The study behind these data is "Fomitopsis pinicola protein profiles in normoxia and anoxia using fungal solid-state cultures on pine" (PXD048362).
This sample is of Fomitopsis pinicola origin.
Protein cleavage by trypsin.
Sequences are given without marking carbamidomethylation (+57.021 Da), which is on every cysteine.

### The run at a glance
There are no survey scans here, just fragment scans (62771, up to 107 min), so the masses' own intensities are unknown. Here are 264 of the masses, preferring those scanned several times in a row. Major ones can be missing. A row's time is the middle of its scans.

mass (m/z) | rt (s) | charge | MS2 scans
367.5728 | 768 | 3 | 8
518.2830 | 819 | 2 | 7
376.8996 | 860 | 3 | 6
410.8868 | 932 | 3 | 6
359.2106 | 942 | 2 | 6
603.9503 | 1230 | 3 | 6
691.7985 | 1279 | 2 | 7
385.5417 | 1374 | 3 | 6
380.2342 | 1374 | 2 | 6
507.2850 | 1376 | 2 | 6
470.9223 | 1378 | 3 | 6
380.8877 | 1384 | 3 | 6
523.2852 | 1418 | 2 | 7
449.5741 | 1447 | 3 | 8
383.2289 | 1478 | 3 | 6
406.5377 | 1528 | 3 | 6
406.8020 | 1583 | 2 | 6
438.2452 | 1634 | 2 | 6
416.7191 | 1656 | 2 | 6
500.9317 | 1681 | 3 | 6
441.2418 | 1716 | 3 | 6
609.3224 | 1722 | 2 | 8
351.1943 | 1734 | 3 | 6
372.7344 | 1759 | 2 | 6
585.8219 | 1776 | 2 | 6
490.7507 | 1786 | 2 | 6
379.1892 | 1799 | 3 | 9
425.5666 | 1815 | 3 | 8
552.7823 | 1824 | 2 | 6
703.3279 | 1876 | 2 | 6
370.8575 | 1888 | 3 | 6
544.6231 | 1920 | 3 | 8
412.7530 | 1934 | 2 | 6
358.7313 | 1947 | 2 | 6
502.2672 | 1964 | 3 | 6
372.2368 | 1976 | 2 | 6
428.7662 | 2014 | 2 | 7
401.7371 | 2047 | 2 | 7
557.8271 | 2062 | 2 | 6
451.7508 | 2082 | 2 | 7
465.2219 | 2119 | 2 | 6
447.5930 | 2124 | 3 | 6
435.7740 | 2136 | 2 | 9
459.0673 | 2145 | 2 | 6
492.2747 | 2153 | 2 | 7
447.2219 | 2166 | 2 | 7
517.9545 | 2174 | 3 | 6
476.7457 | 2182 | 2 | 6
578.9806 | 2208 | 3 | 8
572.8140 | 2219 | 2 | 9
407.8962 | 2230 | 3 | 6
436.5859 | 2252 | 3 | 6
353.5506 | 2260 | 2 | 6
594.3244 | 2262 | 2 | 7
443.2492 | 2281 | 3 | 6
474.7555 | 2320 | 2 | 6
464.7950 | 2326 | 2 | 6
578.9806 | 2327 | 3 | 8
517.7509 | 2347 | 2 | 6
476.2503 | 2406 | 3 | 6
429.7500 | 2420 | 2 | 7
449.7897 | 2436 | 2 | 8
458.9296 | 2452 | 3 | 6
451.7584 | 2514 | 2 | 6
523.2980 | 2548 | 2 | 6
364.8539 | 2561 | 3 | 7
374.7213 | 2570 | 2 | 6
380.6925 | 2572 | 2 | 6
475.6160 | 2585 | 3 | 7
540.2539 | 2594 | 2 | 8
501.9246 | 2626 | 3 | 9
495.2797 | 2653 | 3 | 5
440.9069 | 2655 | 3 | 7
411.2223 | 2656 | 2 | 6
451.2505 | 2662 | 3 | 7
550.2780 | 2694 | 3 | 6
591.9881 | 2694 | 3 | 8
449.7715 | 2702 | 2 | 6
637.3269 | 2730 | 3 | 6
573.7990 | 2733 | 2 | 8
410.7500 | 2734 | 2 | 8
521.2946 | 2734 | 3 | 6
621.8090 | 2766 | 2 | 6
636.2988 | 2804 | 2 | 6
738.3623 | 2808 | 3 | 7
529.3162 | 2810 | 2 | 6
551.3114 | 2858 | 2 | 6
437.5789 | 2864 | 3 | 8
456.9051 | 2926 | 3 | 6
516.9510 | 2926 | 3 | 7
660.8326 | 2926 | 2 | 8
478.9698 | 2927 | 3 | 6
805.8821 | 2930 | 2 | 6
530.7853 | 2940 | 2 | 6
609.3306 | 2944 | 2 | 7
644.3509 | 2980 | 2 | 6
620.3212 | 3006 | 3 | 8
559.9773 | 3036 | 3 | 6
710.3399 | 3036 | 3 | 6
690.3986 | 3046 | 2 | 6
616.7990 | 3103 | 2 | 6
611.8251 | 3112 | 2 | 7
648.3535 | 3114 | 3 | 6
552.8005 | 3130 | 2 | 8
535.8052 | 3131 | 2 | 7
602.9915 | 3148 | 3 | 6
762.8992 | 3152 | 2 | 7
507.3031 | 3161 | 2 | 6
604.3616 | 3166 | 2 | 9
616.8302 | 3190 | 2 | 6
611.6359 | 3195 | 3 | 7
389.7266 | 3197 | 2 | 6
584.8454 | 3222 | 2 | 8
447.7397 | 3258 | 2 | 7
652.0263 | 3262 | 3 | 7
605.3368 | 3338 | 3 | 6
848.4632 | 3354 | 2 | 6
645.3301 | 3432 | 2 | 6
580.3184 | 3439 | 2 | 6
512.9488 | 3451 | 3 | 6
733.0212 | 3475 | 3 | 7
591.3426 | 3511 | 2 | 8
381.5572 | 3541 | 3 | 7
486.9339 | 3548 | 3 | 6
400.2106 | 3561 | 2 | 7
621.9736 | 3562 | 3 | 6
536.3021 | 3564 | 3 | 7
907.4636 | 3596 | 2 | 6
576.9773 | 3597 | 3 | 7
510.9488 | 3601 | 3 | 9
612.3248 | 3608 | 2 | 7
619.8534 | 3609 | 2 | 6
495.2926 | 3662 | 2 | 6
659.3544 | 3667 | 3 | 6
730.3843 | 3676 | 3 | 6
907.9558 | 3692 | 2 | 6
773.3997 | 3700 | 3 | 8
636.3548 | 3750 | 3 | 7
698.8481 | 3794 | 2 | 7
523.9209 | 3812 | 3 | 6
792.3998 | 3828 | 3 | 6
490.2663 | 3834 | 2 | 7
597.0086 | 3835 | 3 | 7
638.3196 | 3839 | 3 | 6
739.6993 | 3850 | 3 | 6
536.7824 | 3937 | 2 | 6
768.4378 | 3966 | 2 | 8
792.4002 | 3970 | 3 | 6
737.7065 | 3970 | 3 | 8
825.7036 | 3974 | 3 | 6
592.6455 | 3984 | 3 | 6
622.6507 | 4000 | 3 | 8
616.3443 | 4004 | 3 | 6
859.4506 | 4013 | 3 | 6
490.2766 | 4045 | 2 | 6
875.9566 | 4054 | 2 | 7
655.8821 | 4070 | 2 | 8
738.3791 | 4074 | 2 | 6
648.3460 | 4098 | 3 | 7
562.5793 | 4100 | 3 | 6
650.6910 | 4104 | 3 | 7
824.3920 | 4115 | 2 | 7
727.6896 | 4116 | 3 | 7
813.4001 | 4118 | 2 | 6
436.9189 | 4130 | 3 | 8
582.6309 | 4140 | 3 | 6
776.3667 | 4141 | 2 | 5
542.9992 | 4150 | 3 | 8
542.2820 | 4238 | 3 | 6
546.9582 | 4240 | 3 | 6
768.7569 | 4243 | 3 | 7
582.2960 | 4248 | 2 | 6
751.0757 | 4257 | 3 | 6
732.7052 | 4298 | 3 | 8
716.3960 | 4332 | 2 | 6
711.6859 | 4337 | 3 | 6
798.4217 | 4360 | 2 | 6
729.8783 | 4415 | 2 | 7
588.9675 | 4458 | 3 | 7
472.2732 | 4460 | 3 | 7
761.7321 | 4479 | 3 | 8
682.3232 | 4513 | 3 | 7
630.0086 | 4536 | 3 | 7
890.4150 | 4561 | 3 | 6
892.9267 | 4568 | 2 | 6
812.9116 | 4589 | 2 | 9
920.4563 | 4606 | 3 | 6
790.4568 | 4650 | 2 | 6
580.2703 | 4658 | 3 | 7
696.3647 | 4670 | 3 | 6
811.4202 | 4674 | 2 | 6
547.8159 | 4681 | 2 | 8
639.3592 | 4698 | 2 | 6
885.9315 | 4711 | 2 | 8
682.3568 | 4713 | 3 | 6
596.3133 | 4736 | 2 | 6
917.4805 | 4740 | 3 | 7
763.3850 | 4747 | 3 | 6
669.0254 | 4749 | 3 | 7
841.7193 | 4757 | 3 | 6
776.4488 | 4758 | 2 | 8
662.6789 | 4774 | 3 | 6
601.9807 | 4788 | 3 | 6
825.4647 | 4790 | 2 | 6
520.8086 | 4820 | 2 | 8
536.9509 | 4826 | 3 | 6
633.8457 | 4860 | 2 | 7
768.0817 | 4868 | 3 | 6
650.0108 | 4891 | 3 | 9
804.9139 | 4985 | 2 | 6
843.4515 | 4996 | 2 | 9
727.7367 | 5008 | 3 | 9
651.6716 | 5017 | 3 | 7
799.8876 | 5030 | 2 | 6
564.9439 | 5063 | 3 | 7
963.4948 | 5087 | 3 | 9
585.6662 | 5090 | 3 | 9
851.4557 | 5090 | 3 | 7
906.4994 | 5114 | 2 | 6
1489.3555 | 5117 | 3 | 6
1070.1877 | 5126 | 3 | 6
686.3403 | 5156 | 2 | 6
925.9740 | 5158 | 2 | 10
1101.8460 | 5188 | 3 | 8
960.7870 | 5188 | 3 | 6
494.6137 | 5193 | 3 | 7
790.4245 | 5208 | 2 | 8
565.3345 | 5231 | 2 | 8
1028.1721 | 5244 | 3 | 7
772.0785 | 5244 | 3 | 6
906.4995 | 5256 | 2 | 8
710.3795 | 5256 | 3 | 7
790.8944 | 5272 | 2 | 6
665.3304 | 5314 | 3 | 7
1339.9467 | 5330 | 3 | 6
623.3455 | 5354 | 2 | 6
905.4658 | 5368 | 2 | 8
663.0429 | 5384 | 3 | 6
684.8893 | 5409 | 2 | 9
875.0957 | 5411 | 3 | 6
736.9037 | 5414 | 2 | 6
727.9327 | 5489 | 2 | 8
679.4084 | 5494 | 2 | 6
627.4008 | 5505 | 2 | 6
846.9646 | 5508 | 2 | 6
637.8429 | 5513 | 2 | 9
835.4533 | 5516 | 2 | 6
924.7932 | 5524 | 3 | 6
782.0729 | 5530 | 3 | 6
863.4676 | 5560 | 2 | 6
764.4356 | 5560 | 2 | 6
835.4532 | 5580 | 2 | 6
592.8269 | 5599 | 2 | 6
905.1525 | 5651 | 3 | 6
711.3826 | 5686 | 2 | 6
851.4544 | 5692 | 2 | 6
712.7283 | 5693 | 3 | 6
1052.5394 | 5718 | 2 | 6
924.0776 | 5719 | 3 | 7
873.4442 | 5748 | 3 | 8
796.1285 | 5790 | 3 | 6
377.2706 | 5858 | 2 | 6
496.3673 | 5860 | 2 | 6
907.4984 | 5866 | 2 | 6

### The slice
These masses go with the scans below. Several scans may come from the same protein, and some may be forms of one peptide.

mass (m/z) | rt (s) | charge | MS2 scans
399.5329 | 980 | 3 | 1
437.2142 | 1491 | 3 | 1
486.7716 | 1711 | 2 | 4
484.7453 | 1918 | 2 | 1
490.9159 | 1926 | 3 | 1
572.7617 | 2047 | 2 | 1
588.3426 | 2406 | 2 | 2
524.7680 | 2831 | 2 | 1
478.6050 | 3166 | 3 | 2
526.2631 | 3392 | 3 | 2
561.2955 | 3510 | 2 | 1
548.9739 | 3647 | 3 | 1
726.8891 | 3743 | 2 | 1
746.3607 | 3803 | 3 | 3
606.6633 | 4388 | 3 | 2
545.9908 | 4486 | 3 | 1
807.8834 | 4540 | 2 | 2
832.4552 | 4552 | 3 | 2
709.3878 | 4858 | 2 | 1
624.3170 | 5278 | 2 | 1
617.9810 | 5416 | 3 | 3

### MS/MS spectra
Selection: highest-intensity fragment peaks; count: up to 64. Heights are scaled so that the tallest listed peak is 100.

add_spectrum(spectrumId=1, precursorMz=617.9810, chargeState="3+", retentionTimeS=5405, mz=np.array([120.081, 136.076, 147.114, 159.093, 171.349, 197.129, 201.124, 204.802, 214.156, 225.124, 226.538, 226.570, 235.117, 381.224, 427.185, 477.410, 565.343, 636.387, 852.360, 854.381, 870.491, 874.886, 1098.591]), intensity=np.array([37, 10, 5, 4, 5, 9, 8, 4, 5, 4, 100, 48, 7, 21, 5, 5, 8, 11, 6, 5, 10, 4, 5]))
Peptide matches:
  QLSDYFDLSFAALPHK, 0.90
Fragment annotation: 120.081 -> imm(F); 136.076 -> imm(Y); 147.114 -> y(1); 214.156 -> a(2); 225.124 -> b(2)-NH3; 381.224 -> y(3); 427.185 -> b(4)-NH3; 565.343 -> y(5); 636.387 -> y(6); 870.491 -> y(8); 1098.591 -> y(10)

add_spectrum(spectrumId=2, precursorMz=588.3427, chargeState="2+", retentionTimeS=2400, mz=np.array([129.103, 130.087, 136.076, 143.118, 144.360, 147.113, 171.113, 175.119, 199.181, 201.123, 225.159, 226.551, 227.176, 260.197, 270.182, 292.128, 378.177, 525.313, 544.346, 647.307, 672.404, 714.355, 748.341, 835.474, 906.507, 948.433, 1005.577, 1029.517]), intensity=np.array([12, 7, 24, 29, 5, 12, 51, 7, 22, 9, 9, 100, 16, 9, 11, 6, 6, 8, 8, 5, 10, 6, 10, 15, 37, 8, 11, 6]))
Peptide matches:
  VAVAYQNAVIK, 0.99
Fragment annotation: 129.103 -> y(1)-H2O; 130.087 -> y(1)-NH3; 136.076 -> imm(Y); 143.118 -> a(2); 147.113 -> y(1); 171.113 -> b(2); 260.197 -> y(2); 270.182 -> b(3); 292.128 -> internal YQ; 544.346 -> y(5); 672.404 -> y(6); 835.474 -> y(7); 906.507 -> y(8); 1005.577 -> y(9)

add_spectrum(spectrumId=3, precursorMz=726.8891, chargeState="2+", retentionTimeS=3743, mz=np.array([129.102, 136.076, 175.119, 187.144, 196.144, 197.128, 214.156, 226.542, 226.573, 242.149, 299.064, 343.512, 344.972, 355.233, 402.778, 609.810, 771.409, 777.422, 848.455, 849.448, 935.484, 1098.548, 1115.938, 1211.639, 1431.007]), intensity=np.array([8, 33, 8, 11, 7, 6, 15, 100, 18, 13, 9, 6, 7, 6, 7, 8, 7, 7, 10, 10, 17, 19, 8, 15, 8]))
Peptide matches:
  QLLYSASLDSSIR, 0.99
Fragment annotation: 136.076 -> imm(Y); 175.119 -> y(1); 214.156 -> a(2); 242.149 -> b(2); 355.233 -> b(3); 777.422 -> y(7); 848.455 -> y(8); 935.484 -> y(9); 1098.548 -> y(10); 1211.639 -> y(11)

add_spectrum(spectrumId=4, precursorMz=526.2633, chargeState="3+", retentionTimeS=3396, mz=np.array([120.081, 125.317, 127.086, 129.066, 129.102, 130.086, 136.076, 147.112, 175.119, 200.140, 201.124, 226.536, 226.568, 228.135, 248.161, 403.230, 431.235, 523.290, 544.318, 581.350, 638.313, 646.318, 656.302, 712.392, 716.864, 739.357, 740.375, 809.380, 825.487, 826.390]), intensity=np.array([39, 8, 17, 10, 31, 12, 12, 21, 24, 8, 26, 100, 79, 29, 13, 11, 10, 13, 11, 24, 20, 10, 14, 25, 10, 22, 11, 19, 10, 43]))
Peptide matches:
  VWRPGDDIDGAFTK, 0.99
Fragment annotation: 120.081 -> imm(F); 129.102 -> y(1)-H2O; 130.086 -> y(1)-NH3; 147.112 -> y(1); 248.161 -> y(2); 523.290 -> y(5); 638.313 -> y(6); 646.318 -> y(12)^2; 656.302 -> b(12)-H2O^2; 739.357 -> y(13)^2; 826.390 -> b(7)

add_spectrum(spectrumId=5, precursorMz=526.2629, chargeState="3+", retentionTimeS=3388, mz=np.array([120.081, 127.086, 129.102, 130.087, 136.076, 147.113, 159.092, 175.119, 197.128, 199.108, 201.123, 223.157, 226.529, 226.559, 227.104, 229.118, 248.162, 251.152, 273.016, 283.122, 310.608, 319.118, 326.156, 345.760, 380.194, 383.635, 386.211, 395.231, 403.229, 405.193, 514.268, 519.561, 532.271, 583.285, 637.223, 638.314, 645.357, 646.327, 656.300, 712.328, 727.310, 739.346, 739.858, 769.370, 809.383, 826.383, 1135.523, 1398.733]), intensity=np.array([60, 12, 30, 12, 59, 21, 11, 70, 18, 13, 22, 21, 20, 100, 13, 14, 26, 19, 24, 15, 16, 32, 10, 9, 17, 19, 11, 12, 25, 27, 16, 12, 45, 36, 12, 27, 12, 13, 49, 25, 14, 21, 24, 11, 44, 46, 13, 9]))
The same precursor as scan 4 and at about the same time. The peaks in common include that scan's b(7), y(1), y(2), y(6), y(12)^2 and y(13)^2.
Peptide matches:
  VWRPGDDIDGAFTK, 0.99
Fragment annotation: 120.081 -> imm(F); 129.102 -> y(1)-H2O; 130.087 -> y(1)-NH3; 147.113 -> y(1); 159.092 -> imm(W); 248.162 -> y(2); 395.231 -> y(3); 638.314 -> y(6); 646.327 -> y(12)^2; 656.300 -> b(12)-H2O^2; 739.346 -> y(13)^2; 826.383 -> b(7); 1135.523 -> y(11)
Likely co-fragmented peptide: HIEFELPEGTSYR (3+), giving 175.119 -> y(1); 251.152 -> b(2); 380.194 -> b(3); 583.285 -> y(5); 712.328 -> y(6); 809.383 -> y(7)

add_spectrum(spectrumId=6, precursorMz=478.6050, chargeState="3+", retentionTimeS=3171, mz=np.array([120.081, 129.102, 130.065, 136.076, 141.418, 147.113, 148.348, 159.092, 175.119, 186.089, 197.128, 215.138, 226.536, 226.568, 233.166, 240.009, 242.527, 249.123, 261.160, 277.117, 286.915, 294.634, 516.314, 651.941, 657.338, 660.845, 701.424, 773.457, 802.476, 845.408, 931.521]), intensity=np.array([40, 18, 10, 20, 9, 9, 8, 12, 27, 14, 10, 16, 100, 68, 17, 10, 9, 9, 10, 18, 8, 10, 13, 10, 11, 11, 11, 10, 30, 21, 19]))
Peptide matches:
  IFEIETGKELVR, 0.99
Fragment annotation: 120.081 -> imm(F); 175.119 -> y(1); 233.166 -> a(2); 261.160 -> b(2); 516.314 -> y(4); 701.424 -> y(6); 802.476 -> y(7); 931.521 -> y(8)

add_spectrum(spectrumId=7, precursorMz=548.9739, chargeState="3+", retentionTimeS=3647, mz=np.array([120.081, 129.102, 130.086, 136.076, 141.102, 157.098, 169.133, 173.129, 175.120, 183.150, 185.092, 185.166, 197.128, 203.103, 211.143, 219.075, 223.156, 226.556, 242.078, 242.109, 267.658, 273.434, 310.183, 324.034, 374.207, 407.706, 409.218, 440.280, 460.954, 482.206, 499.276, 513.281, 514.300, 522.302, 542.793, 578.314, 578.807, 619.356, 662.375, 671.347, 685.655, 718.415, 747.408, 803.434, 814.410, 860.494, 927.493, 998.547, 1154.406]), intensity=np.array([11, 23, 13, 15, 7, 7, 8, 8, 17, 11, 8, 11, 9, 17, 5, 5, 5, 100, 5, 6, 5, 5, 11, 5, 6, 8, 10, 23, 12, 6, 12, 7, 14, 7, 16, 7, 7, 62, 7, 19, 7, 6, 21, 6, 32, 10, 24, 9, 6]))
Peptide matches:
  ARDQTLELVPIYAR, 0.90
Fragment annotation: 136.076 -> imm(Y); 175.120 -> y(1); 310.183 -> y(5)^2; 374.207 -> internal PIY; 407.706 -> b(7)^2; 409.218 -> y(3); 522.302 -> y(4); 619.356 -> y(5); 718.415 -> y(6); 814.410 -> b(7); 927.493 -> b(8)

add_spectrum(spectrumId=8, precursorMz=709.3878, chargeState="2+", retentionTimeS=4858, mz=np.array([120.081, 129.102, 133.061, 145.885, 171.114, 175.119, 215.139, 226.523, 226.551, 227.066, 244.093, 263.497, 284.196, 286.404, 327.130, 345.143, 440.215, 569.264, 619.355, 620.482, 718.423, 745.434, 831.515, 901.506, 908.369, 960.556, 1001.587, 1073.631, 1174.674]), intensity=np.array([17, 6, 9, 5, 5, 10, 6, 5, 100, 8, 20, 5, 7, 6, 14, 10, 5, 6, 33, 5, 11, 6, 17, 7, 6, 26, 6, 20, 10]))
Compared with scan 7, the neutral mass is about 227.14 Da lighter. Recurring here: that scan's y(1), y(5) and y(6).
Peptide matches:
  DQTLELVPIYAR, 0.99
Fragment annotation: 175.119 -> y(1); 215.139 -> internal TL; 227.066 -> b(2)-NH3; 244.093 -> b(2); 327.130 -> b(3)-H2O; 345.143 -> b(3); 440.215 -> b(4)-H2O; 569.264 -> b(5)-H2O; 619.355 -> y(5); 718.423 -> y(6); 831.515 -> y(7); 960.556 -> y(8); 1073.631 -> y(9); 1174.674 -> y(10)

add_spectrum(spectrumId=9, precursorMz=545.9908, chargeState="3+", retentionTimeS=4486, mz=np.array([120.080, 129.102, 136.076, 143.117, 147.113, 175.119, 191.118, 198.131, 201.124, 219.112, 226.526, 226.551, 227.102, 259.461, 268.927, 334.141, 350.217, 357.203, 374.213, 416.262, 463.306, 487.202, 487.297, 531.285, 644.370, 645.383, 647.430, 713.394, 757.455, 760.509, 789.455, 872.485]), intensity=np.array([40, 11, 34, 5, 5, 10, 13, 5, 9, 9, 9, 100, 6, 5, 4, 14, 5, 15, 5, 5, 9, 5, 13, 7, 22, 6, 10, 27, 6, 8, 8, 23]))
Peptide matches:
  VLHLLALYPEIQAR, 0.99
Fragment annotation: 136.076 -> imm(Y); 175.119 -> y(1); 350.217 -> b(3); 357.203 -> y(6)^2; 374.213 -> y(3); 463.306 -> b(4); 487.297 -> y(4); 647.430 -> b(6); 713.394 -> y(6); 760.509 -> b(7)
Likely co-fragmented peptide: FADILDAVAR (2+), giving 219.112 -> b(2); 334.141 -> b(3); 416.262 -> y(4); 531.285 -> y(5); 644.370 -> y(6); 757.455 -> y(7); 872.485 -> y(8)

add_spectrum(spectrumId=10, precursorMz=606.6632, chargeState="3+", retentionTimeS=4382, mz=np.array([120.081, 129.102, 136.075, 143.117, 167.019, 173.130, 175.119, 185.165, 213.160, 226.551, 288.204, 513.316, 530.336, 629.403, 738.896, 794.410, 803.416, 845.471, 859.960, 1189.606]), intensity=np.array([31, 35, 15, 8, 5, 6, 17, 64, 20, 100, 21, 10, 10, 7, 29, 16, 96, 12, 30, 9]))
Peptide matches:
  VLEAQRFESEVLELR, 0.99
Fragment annotation: 120.081 -> imm(F); 175.119 -> y(1); 185.165 -> a(2); 213.160 -> b(2); 288.204 -> y(2); 530.336 -> y(4); 629.403 -> y(5); 738.896 -> y(12)^2; 794.410 -> y(13)-H2O^2; 803.416 -> y(13)^2; 845.471 -> y(7); 859.960 -> y(14)^2

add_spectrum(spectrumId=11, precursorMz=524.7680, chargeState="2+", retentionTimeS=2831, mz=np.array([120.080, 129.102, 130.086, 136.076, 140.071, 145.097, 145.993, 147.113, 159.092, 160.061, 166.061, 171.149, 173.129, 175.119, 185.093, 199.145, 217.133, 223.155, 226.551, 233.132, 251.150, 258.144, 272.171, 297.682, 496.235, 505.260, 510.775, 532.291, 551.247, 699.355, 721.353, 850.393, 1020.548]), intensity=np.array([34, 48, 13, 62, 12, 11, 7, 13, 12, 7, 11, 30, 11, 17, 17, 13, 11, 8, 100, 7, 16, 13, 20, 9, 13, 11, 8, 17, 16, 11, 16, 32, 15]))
Peptide matches:
  VVEGLGGMMR, 0.90
Fragment annotation: 171.149 -> a(2); 175.119 -> y(1); 199.145 -> b(2); 551.247 -> y(5); 721.353 -> y(7); 850.393 -> y(8)

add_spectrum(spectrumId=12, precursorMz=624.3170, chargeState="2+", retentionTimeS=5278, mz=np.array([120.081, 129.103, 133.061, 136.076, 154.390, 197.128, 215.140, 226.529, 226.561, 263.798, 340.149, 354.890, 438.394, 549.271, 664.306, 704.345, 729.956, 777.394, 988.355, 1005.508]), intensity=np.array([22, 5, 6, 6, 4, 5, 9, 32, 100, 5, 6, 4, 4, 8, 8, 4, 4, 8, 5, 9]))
Peptide matches:
  EIDLLDWTSR, 0.90
Fragment annotation: 215.140 -> a(2); 340.149 -> b(3)-H2O; 549.271 -> y(4); 664.306 -> y(5); 777.394 -> y(6); 1005.508 -> y(8)

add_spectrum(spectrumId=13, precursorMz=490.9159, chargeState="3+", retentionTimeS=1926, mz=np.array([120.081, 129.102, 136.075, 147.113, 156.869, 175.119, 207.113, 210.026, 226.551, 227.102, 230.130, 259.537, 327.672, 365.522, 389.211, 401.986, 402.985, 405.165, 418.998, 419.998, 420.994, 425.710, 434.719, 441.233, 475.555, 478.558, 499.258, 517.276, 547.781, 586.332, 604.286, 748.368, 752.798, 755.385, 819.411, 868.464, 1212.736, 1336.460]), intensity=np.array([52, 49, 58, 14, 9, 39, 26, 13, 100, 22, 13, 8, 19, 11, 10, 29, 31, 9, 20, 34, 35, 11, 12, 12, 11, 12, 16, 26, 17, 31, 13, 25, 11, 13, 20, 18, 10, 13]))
Peptide matches:
  QFTPELTHQVDR, 0.99
Fragment annotation: 120.081 -> imm(F); 175.119 -> y(1); 327.672 -> y(5)^2; 389.211 -> y(3); 441.233 -> internal TPEL; 499.258 -> y(8)^2; 517.276 -> y(4); 547.781 -> y(9)^2; 755.385 -> y(6); 868.464 -> y(7)

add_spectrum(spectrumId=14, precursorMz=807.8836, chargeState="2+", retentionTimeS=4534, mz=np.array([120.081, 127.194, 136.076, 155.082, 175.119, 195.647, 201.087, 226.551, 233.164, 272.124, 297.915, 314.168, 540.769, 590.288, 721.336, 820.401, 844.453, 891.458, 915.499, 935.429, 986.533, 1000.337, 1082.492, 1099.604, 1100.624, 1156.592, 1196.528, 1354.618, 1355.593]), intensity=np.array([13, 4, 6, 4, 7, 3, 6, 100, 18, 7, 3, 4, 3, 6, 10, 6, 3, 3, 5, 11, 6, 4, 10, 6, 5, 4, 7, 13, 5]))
Peptide matches:
  LFGTNFDVMAESQR, 0.99
Fragment annotation: 120.081 -> imm(F); 175.119 -> y(1); 233.164 -> a(2); 590.288 -> y(5); 721.336 -> y(6); 820.401 -> y(7); 935.429 -> y(8); 1082.492 -> y(9); 1196.528 -> y(10); 1354.618 -> y(12)

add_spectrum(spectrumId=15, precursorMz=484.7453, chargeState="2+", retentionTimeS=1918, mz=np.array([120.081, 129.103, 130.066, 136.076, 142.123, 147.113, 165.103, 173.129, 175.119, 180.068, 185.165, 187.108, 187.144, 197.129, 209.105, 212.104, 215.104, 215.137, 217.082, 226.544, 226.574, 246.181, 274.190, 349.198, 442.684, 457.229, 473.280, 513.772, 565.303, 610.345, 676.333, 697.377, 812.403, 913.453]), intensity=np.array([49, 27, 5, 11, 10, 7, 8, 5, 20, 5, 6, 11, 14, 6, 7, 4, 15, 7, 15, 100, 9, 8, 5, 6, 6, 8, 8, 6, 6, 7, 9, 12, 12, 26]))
Peptide matches: unidentified
Some peaks fit a peptide that may have been co-isolated: LTDVLTDSHAQVR (3+), giving 175.119 -> y(1); 215.137 -> b(2); 274.190 -> y(2); 473.280 -> y(4); 610.345 -> y(5); 697.377 -> y(6); 812.403 -> y(7); 913.453 -> y(8)

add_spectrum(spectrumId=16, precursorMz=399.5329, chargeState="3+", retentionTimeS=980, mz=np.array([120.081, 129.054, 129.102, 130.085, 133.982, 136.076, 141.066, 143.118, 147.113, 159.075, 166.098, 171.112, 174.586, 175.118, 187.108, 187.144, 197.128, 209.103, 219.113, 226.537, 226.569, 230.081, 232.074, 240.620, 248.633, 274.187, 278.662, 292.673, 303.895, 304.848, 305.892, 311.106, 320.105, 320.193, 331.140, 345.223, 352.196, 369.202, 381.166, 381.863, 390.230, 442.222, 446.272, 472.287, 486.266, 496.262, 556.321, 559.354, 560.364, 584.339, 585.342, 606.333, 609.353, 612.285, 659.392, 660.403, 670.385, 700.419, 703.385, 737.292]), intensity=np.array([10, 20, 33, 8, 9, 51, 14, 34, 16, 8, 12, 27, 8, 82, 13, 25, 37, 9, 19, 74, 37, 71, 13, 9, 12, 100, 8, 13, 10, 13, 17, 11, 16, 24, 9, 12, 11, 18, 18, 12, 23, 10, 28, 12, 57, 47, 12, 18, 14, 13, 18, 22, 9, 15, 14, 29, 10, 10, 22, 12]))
Peptide matches:
  ACVQEIPSHR, 0.60
Fragment annotation: 175.118 -> y(1); 232.074 -> b(2); 248.633 -> y(4)^2; 331.140 -> b(3); 496.262 -> y(4); 609.353 -> y(5)

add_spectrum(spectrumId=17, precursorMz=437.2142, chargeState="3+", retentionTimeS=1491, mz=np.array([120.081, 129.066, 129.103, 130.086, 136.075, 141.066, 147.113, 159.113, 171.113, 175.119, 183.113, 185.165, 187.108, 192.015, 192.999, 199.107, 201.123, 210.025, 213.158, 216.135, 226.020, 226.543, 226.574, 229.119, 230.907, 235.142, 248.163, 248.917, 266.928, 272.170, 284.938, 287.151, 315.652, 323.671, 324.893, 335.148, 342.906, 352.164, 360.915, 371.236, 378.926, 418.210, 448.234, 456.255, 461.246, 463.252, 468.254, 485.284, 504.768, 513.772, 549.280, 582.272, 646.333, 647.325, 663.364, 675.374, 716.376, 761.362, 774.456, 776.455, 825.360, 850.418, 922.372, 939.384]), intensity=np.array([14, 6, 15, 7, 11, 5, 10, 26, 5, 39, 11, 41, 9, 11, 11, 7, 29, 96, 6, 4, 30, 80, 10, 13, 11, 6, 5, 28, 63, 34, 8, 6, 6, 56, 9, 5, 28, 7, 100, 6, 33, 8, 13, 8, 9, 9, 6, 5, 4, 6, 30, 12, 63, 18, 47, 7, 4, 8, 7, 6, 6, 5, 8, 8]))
Peptide matches:
  FRYDENNVPR, 0.90
Fragment annotation: 120.081 -> imm(F); 136.075 -> imm(Y); 175.119 -> y(1); 272.170 -> y(2); 287.151 -> b(2)-NH3; 371.236 -> y(3); 468.254 -> y(4)-NH3; 485.284 -> y(4); 582.272 -> b(4); 825.360 -> b(6); 922.372 -> b(7)-NH3; 939.384 -> b(7)
Likely co-fragmented peptide: IDPTLCR (2+), giving 229.119 -> b(2); 335.148 -> y(2); 448.234 -> y(3); 549.280 -> y(4); 646.333 -> y(5); 761.362 -> y(6)

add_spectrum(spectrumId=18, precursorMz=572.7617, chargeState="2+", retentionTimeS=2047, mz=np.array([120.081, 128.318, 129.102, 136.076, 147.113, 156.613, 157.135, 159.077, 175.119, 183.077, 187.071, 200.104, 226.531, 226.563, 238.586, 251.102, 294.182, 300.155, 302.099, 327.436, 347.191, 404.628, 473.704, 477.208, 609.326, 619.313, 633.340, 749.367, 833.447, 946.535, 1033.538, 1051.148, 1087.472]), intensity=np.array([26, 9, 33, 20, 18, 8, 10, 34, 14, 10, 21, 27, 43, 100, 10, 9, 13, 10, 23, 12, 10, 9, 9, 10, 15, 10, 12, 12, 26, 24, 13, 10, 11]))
Peptide matches:
  DADAYYVEAK, 0.98
Fragment annotation: 129.102 -> y(1)-H2O; 136.076 -> imm(Y); 147.113 -> y(1); 159.077 -> a(2); 187.071 -> b(2); 300.155 -> internal VEA; 302.099 -> b(3); 347.191 -> y(3); 609.326 -> y(5)

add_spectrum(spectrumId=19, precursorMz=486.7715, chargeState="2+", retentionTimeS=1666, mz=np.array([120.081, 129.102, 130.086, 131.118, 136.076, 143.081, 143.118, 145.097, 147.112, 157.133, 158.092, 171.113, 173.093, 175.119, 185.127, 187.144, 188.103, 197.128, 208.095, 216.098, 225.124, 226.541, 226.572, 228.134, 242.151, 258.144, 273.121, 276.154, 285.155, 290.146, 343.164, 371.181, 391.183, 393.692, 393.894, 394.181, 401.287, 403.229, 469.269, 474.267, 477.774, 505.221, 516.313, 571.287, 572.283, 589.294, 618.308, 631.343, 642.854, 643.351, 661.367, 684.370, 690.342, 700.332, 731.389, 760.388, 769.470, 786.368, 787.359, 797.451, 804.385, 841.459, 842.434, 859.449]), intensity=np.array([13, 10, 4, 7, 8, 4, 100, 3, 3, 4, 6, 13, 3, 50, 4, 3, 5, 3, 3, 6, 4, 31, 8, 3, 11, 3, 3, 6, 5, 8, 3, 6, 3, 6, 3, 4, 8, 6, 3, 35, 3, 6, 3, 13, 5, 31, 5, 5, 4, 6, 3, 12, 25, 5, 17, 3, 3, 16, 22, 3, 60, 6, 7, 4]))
Peptide matches:
  IQIINDEK, 0.90
Fragment annotation: 129.102 -> y(1)-H2O; 130.086 -> y(1)-NH3; 147.112 -> y(1); 225.124 -> b(2)-NH3; 242.151 -> b(2); 258.144 -> y(2)-H2O; 276.154 -> y(2); 391.183 -> y(3); 505.221 -> y(4); 618.308 -> y(5); 731.389 -> y(6); 842.434 -> y(7)-NH3; 859.449 -> y(7)
Likely co-fragmented peptide: GINTDALDR (2+), giving 171.113 -> b(2); 175.119 -> y(1); 285.155 -> b(3); 290.146 -> y(2); 403.229 -> y(3); 474.267 -> y(4); 589.294 -> y(5); 690.342 -> y(6); 804.385 -> y(7)

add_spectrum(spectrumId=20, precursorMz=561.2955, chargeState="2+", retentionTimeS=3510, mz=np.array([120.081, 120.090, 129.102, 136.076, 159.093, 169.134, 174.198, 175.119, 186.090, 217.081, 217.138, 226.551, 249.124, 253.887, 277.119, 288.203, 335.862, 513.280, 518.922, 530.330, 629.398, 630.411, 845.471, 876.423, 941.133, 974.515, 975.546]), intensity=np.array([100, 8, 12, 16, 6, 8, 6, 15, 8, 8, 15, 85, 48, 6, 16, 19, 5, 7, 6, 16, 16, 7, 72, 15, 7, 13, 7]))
Against scan 10, this peptide measures about 696.39 Da lighter. The peaks in common include that scan's y(1), y(2), y(4), y(5) and y(7).
Peptide matches:
  FESEVLELR, 0.99
Fragment annotation: 120.081 -> imm(F); 175.119 -> y(1); 217.081 -> internal ES; 249.124 -> a(2); 277.119 -> b(2); 288.203 -> y(2); 530.330 -> y(4); 629.398 -> y(5); 845.471 -> y(7); 974.515 -> y(8)

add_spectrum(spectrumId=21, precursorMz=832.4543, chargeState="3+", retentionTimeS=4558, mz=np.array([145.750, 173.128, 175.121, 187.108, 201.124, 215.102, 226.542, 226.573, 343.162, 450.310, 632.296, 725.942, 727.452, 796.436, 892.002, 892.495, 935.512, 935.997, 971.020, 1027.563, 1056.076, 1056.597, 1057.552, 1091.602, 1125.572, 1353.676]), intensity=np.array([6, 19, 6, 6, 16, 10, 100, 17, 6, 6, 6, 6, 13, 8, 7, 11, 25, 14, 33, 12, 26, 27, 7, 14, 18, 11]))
Peptide matches:
  VDVAGLASAASRPTTEIEPQLTLR, 0.90
Fragment annotation: 175.121 -> y(1); 187.108 -> a(2); 215.102 -> b(2); 343.162 -> internal DVAG; 727.452 -> y(6); 892.002 -> y(16)^2; 935.512 -> y(17)^2; 971.020 -> y(18)^2; 1027.563 -> y(19)^2; 1056.076 -> y(20)^2; 1091.602 -> y(21)^2

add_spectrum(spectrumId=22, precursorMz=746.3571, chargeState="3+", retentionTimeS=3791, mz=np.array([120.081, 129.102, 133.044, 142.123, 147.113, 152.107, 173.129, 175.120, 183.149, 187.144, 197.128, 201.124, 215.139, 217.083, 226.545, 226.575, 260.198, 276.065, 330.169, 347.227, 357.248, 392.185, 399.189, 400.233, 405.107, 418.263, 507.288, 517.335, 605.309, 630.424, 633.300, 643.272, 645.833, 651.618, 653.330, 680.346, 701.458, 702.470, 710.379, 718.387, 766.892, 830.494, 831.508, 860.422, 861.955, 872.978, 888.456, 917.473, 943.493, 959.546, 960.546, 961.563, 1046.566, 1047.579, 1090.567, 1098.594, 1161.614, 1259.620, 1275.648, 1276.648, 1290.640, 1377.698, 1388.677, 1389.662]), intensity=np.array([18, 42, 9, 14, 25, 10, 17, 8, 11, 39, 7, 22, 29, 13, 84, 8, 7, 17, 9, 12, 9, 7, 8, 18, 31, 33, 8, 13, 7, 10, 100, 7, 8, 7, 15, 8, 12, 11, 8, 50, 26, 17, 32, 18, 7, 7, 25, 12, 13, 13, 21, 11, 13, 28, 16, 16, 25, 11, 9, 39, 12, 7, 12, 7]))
Peptide matches:
  CDEISSAALAEFSEQAKPQR, 0.90
Fragment annotation: 120.081 -> imm(F); 133.044 -> a(1); 175.120 -> y(1); 276.065 -> b(2); 400.233 -> y(3); 405.107 -> b(3); 645.833 -> y(11)^2; 860.422 -> y(16)^2; 943.493 -> y(8); 1090.567 -> y(9); 1290.640 -> y(11)
Likely co-fragmented peptide: LTDNSEEALVASLK (2+), giving 147.113 -> y(1); 215.139 -> b(2); 260.198 -> y(2); 330.169 -> b(3); 347.227 -> y(3); 517.335 -> y(5); 630.424 -> y(6); 701.458 -> y(7); 959.546 -> y(9); 1275.648 -> y(12)

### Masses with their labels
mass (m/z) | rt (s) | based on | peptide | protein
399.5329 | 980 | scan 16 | ACVQEIPSHR (uncertain) | Striatin N-terminal domain-containing protein (S8EJT3), if the peptide is right
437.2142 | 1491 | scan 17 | FRYDENNVPR | SEY1
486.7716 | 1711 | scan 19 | IQIINDEK | SEY1
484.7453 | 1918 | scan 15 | unknown | -
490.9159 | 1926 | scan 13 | QFTPELTHQVDR | SEY1
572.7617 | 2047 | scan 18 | DADAYYVEAK | SEY1
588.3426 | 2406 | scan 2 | VAVAYQNAVIK | Striatin N-terminal domain-containing protein (S8EJT3)
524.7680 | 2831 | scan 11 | VVEGLGGMMR | SEY1
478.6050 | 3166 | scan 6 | IFEIETGKELVR | Striatin N-terminal domain-containing protein (S8EJT3)
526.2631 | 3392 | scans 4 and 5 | VWRPGDDIDGAFTK | SEY1
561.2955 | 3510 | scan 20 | FESEVLELR | SEY1
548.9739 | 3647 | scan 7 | ARDQTLELVPIYAR | SEY1
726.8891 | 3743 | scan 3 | QLLYSASLDSSIR | Striatin N-terminal domain-containing protein (S8EJT3)
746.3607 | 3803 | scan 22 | CDEISSAALAEFSEQAKPQR | SEY1
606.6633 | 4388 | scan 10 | VLEAQRFESEVLELR | SEY1
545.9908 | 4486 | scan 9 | VLHLLALYPEIQAR | Cytochrome P450 (S8EK59)
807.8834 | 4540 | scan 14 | LFGTNFDVMAESQR | SEY1
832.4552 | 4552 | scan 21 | VDVAGLASAASRPTTEIEPQLTLR | Striatin N-terminal domain-containing protein (S8EJT3)
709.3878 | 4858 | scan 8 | DQTLELVPIYAR | SEY1
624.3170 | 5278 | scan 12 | EIDLLDWTSR | Cytochrome P450 (S8EK59)
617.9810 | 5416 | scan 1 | QLSDYFDLSFAALPHK | SEY1

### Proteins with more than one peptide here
- Scans 1, 4, 5, 7, 8, 10, 11, 13, 14, 17, 18, 19, 20 and 22: 13 peptides of GB1/RHD3-type G domain-containing protein (SEY1, S8G2Q9, Fomitopsis schrenkii). These scans cover residues 21-40, 70-83, 220-250, 307-326, 334-343, 571-608 and 658-667 of its 779 residues.
- Scans 2, 3, 6 and 21: 4 peptides of Striatin N-terminal domain-containing protein (FOMPIDRAFT_61493, S8EJT3, Fomitopsis schrenkii). These scans cover residues 501-524, 540-552 and 654-676 of its 805 residues. Scan 16 may belong here too.
- Scans 9 and 12: 2 peptides of Cytochrome P450 (FOMPIDRAFT_38782, S8EK59, Fomitopsis schrenkii). These scans cover residues 171-180 and 333-346 of its 542 residues.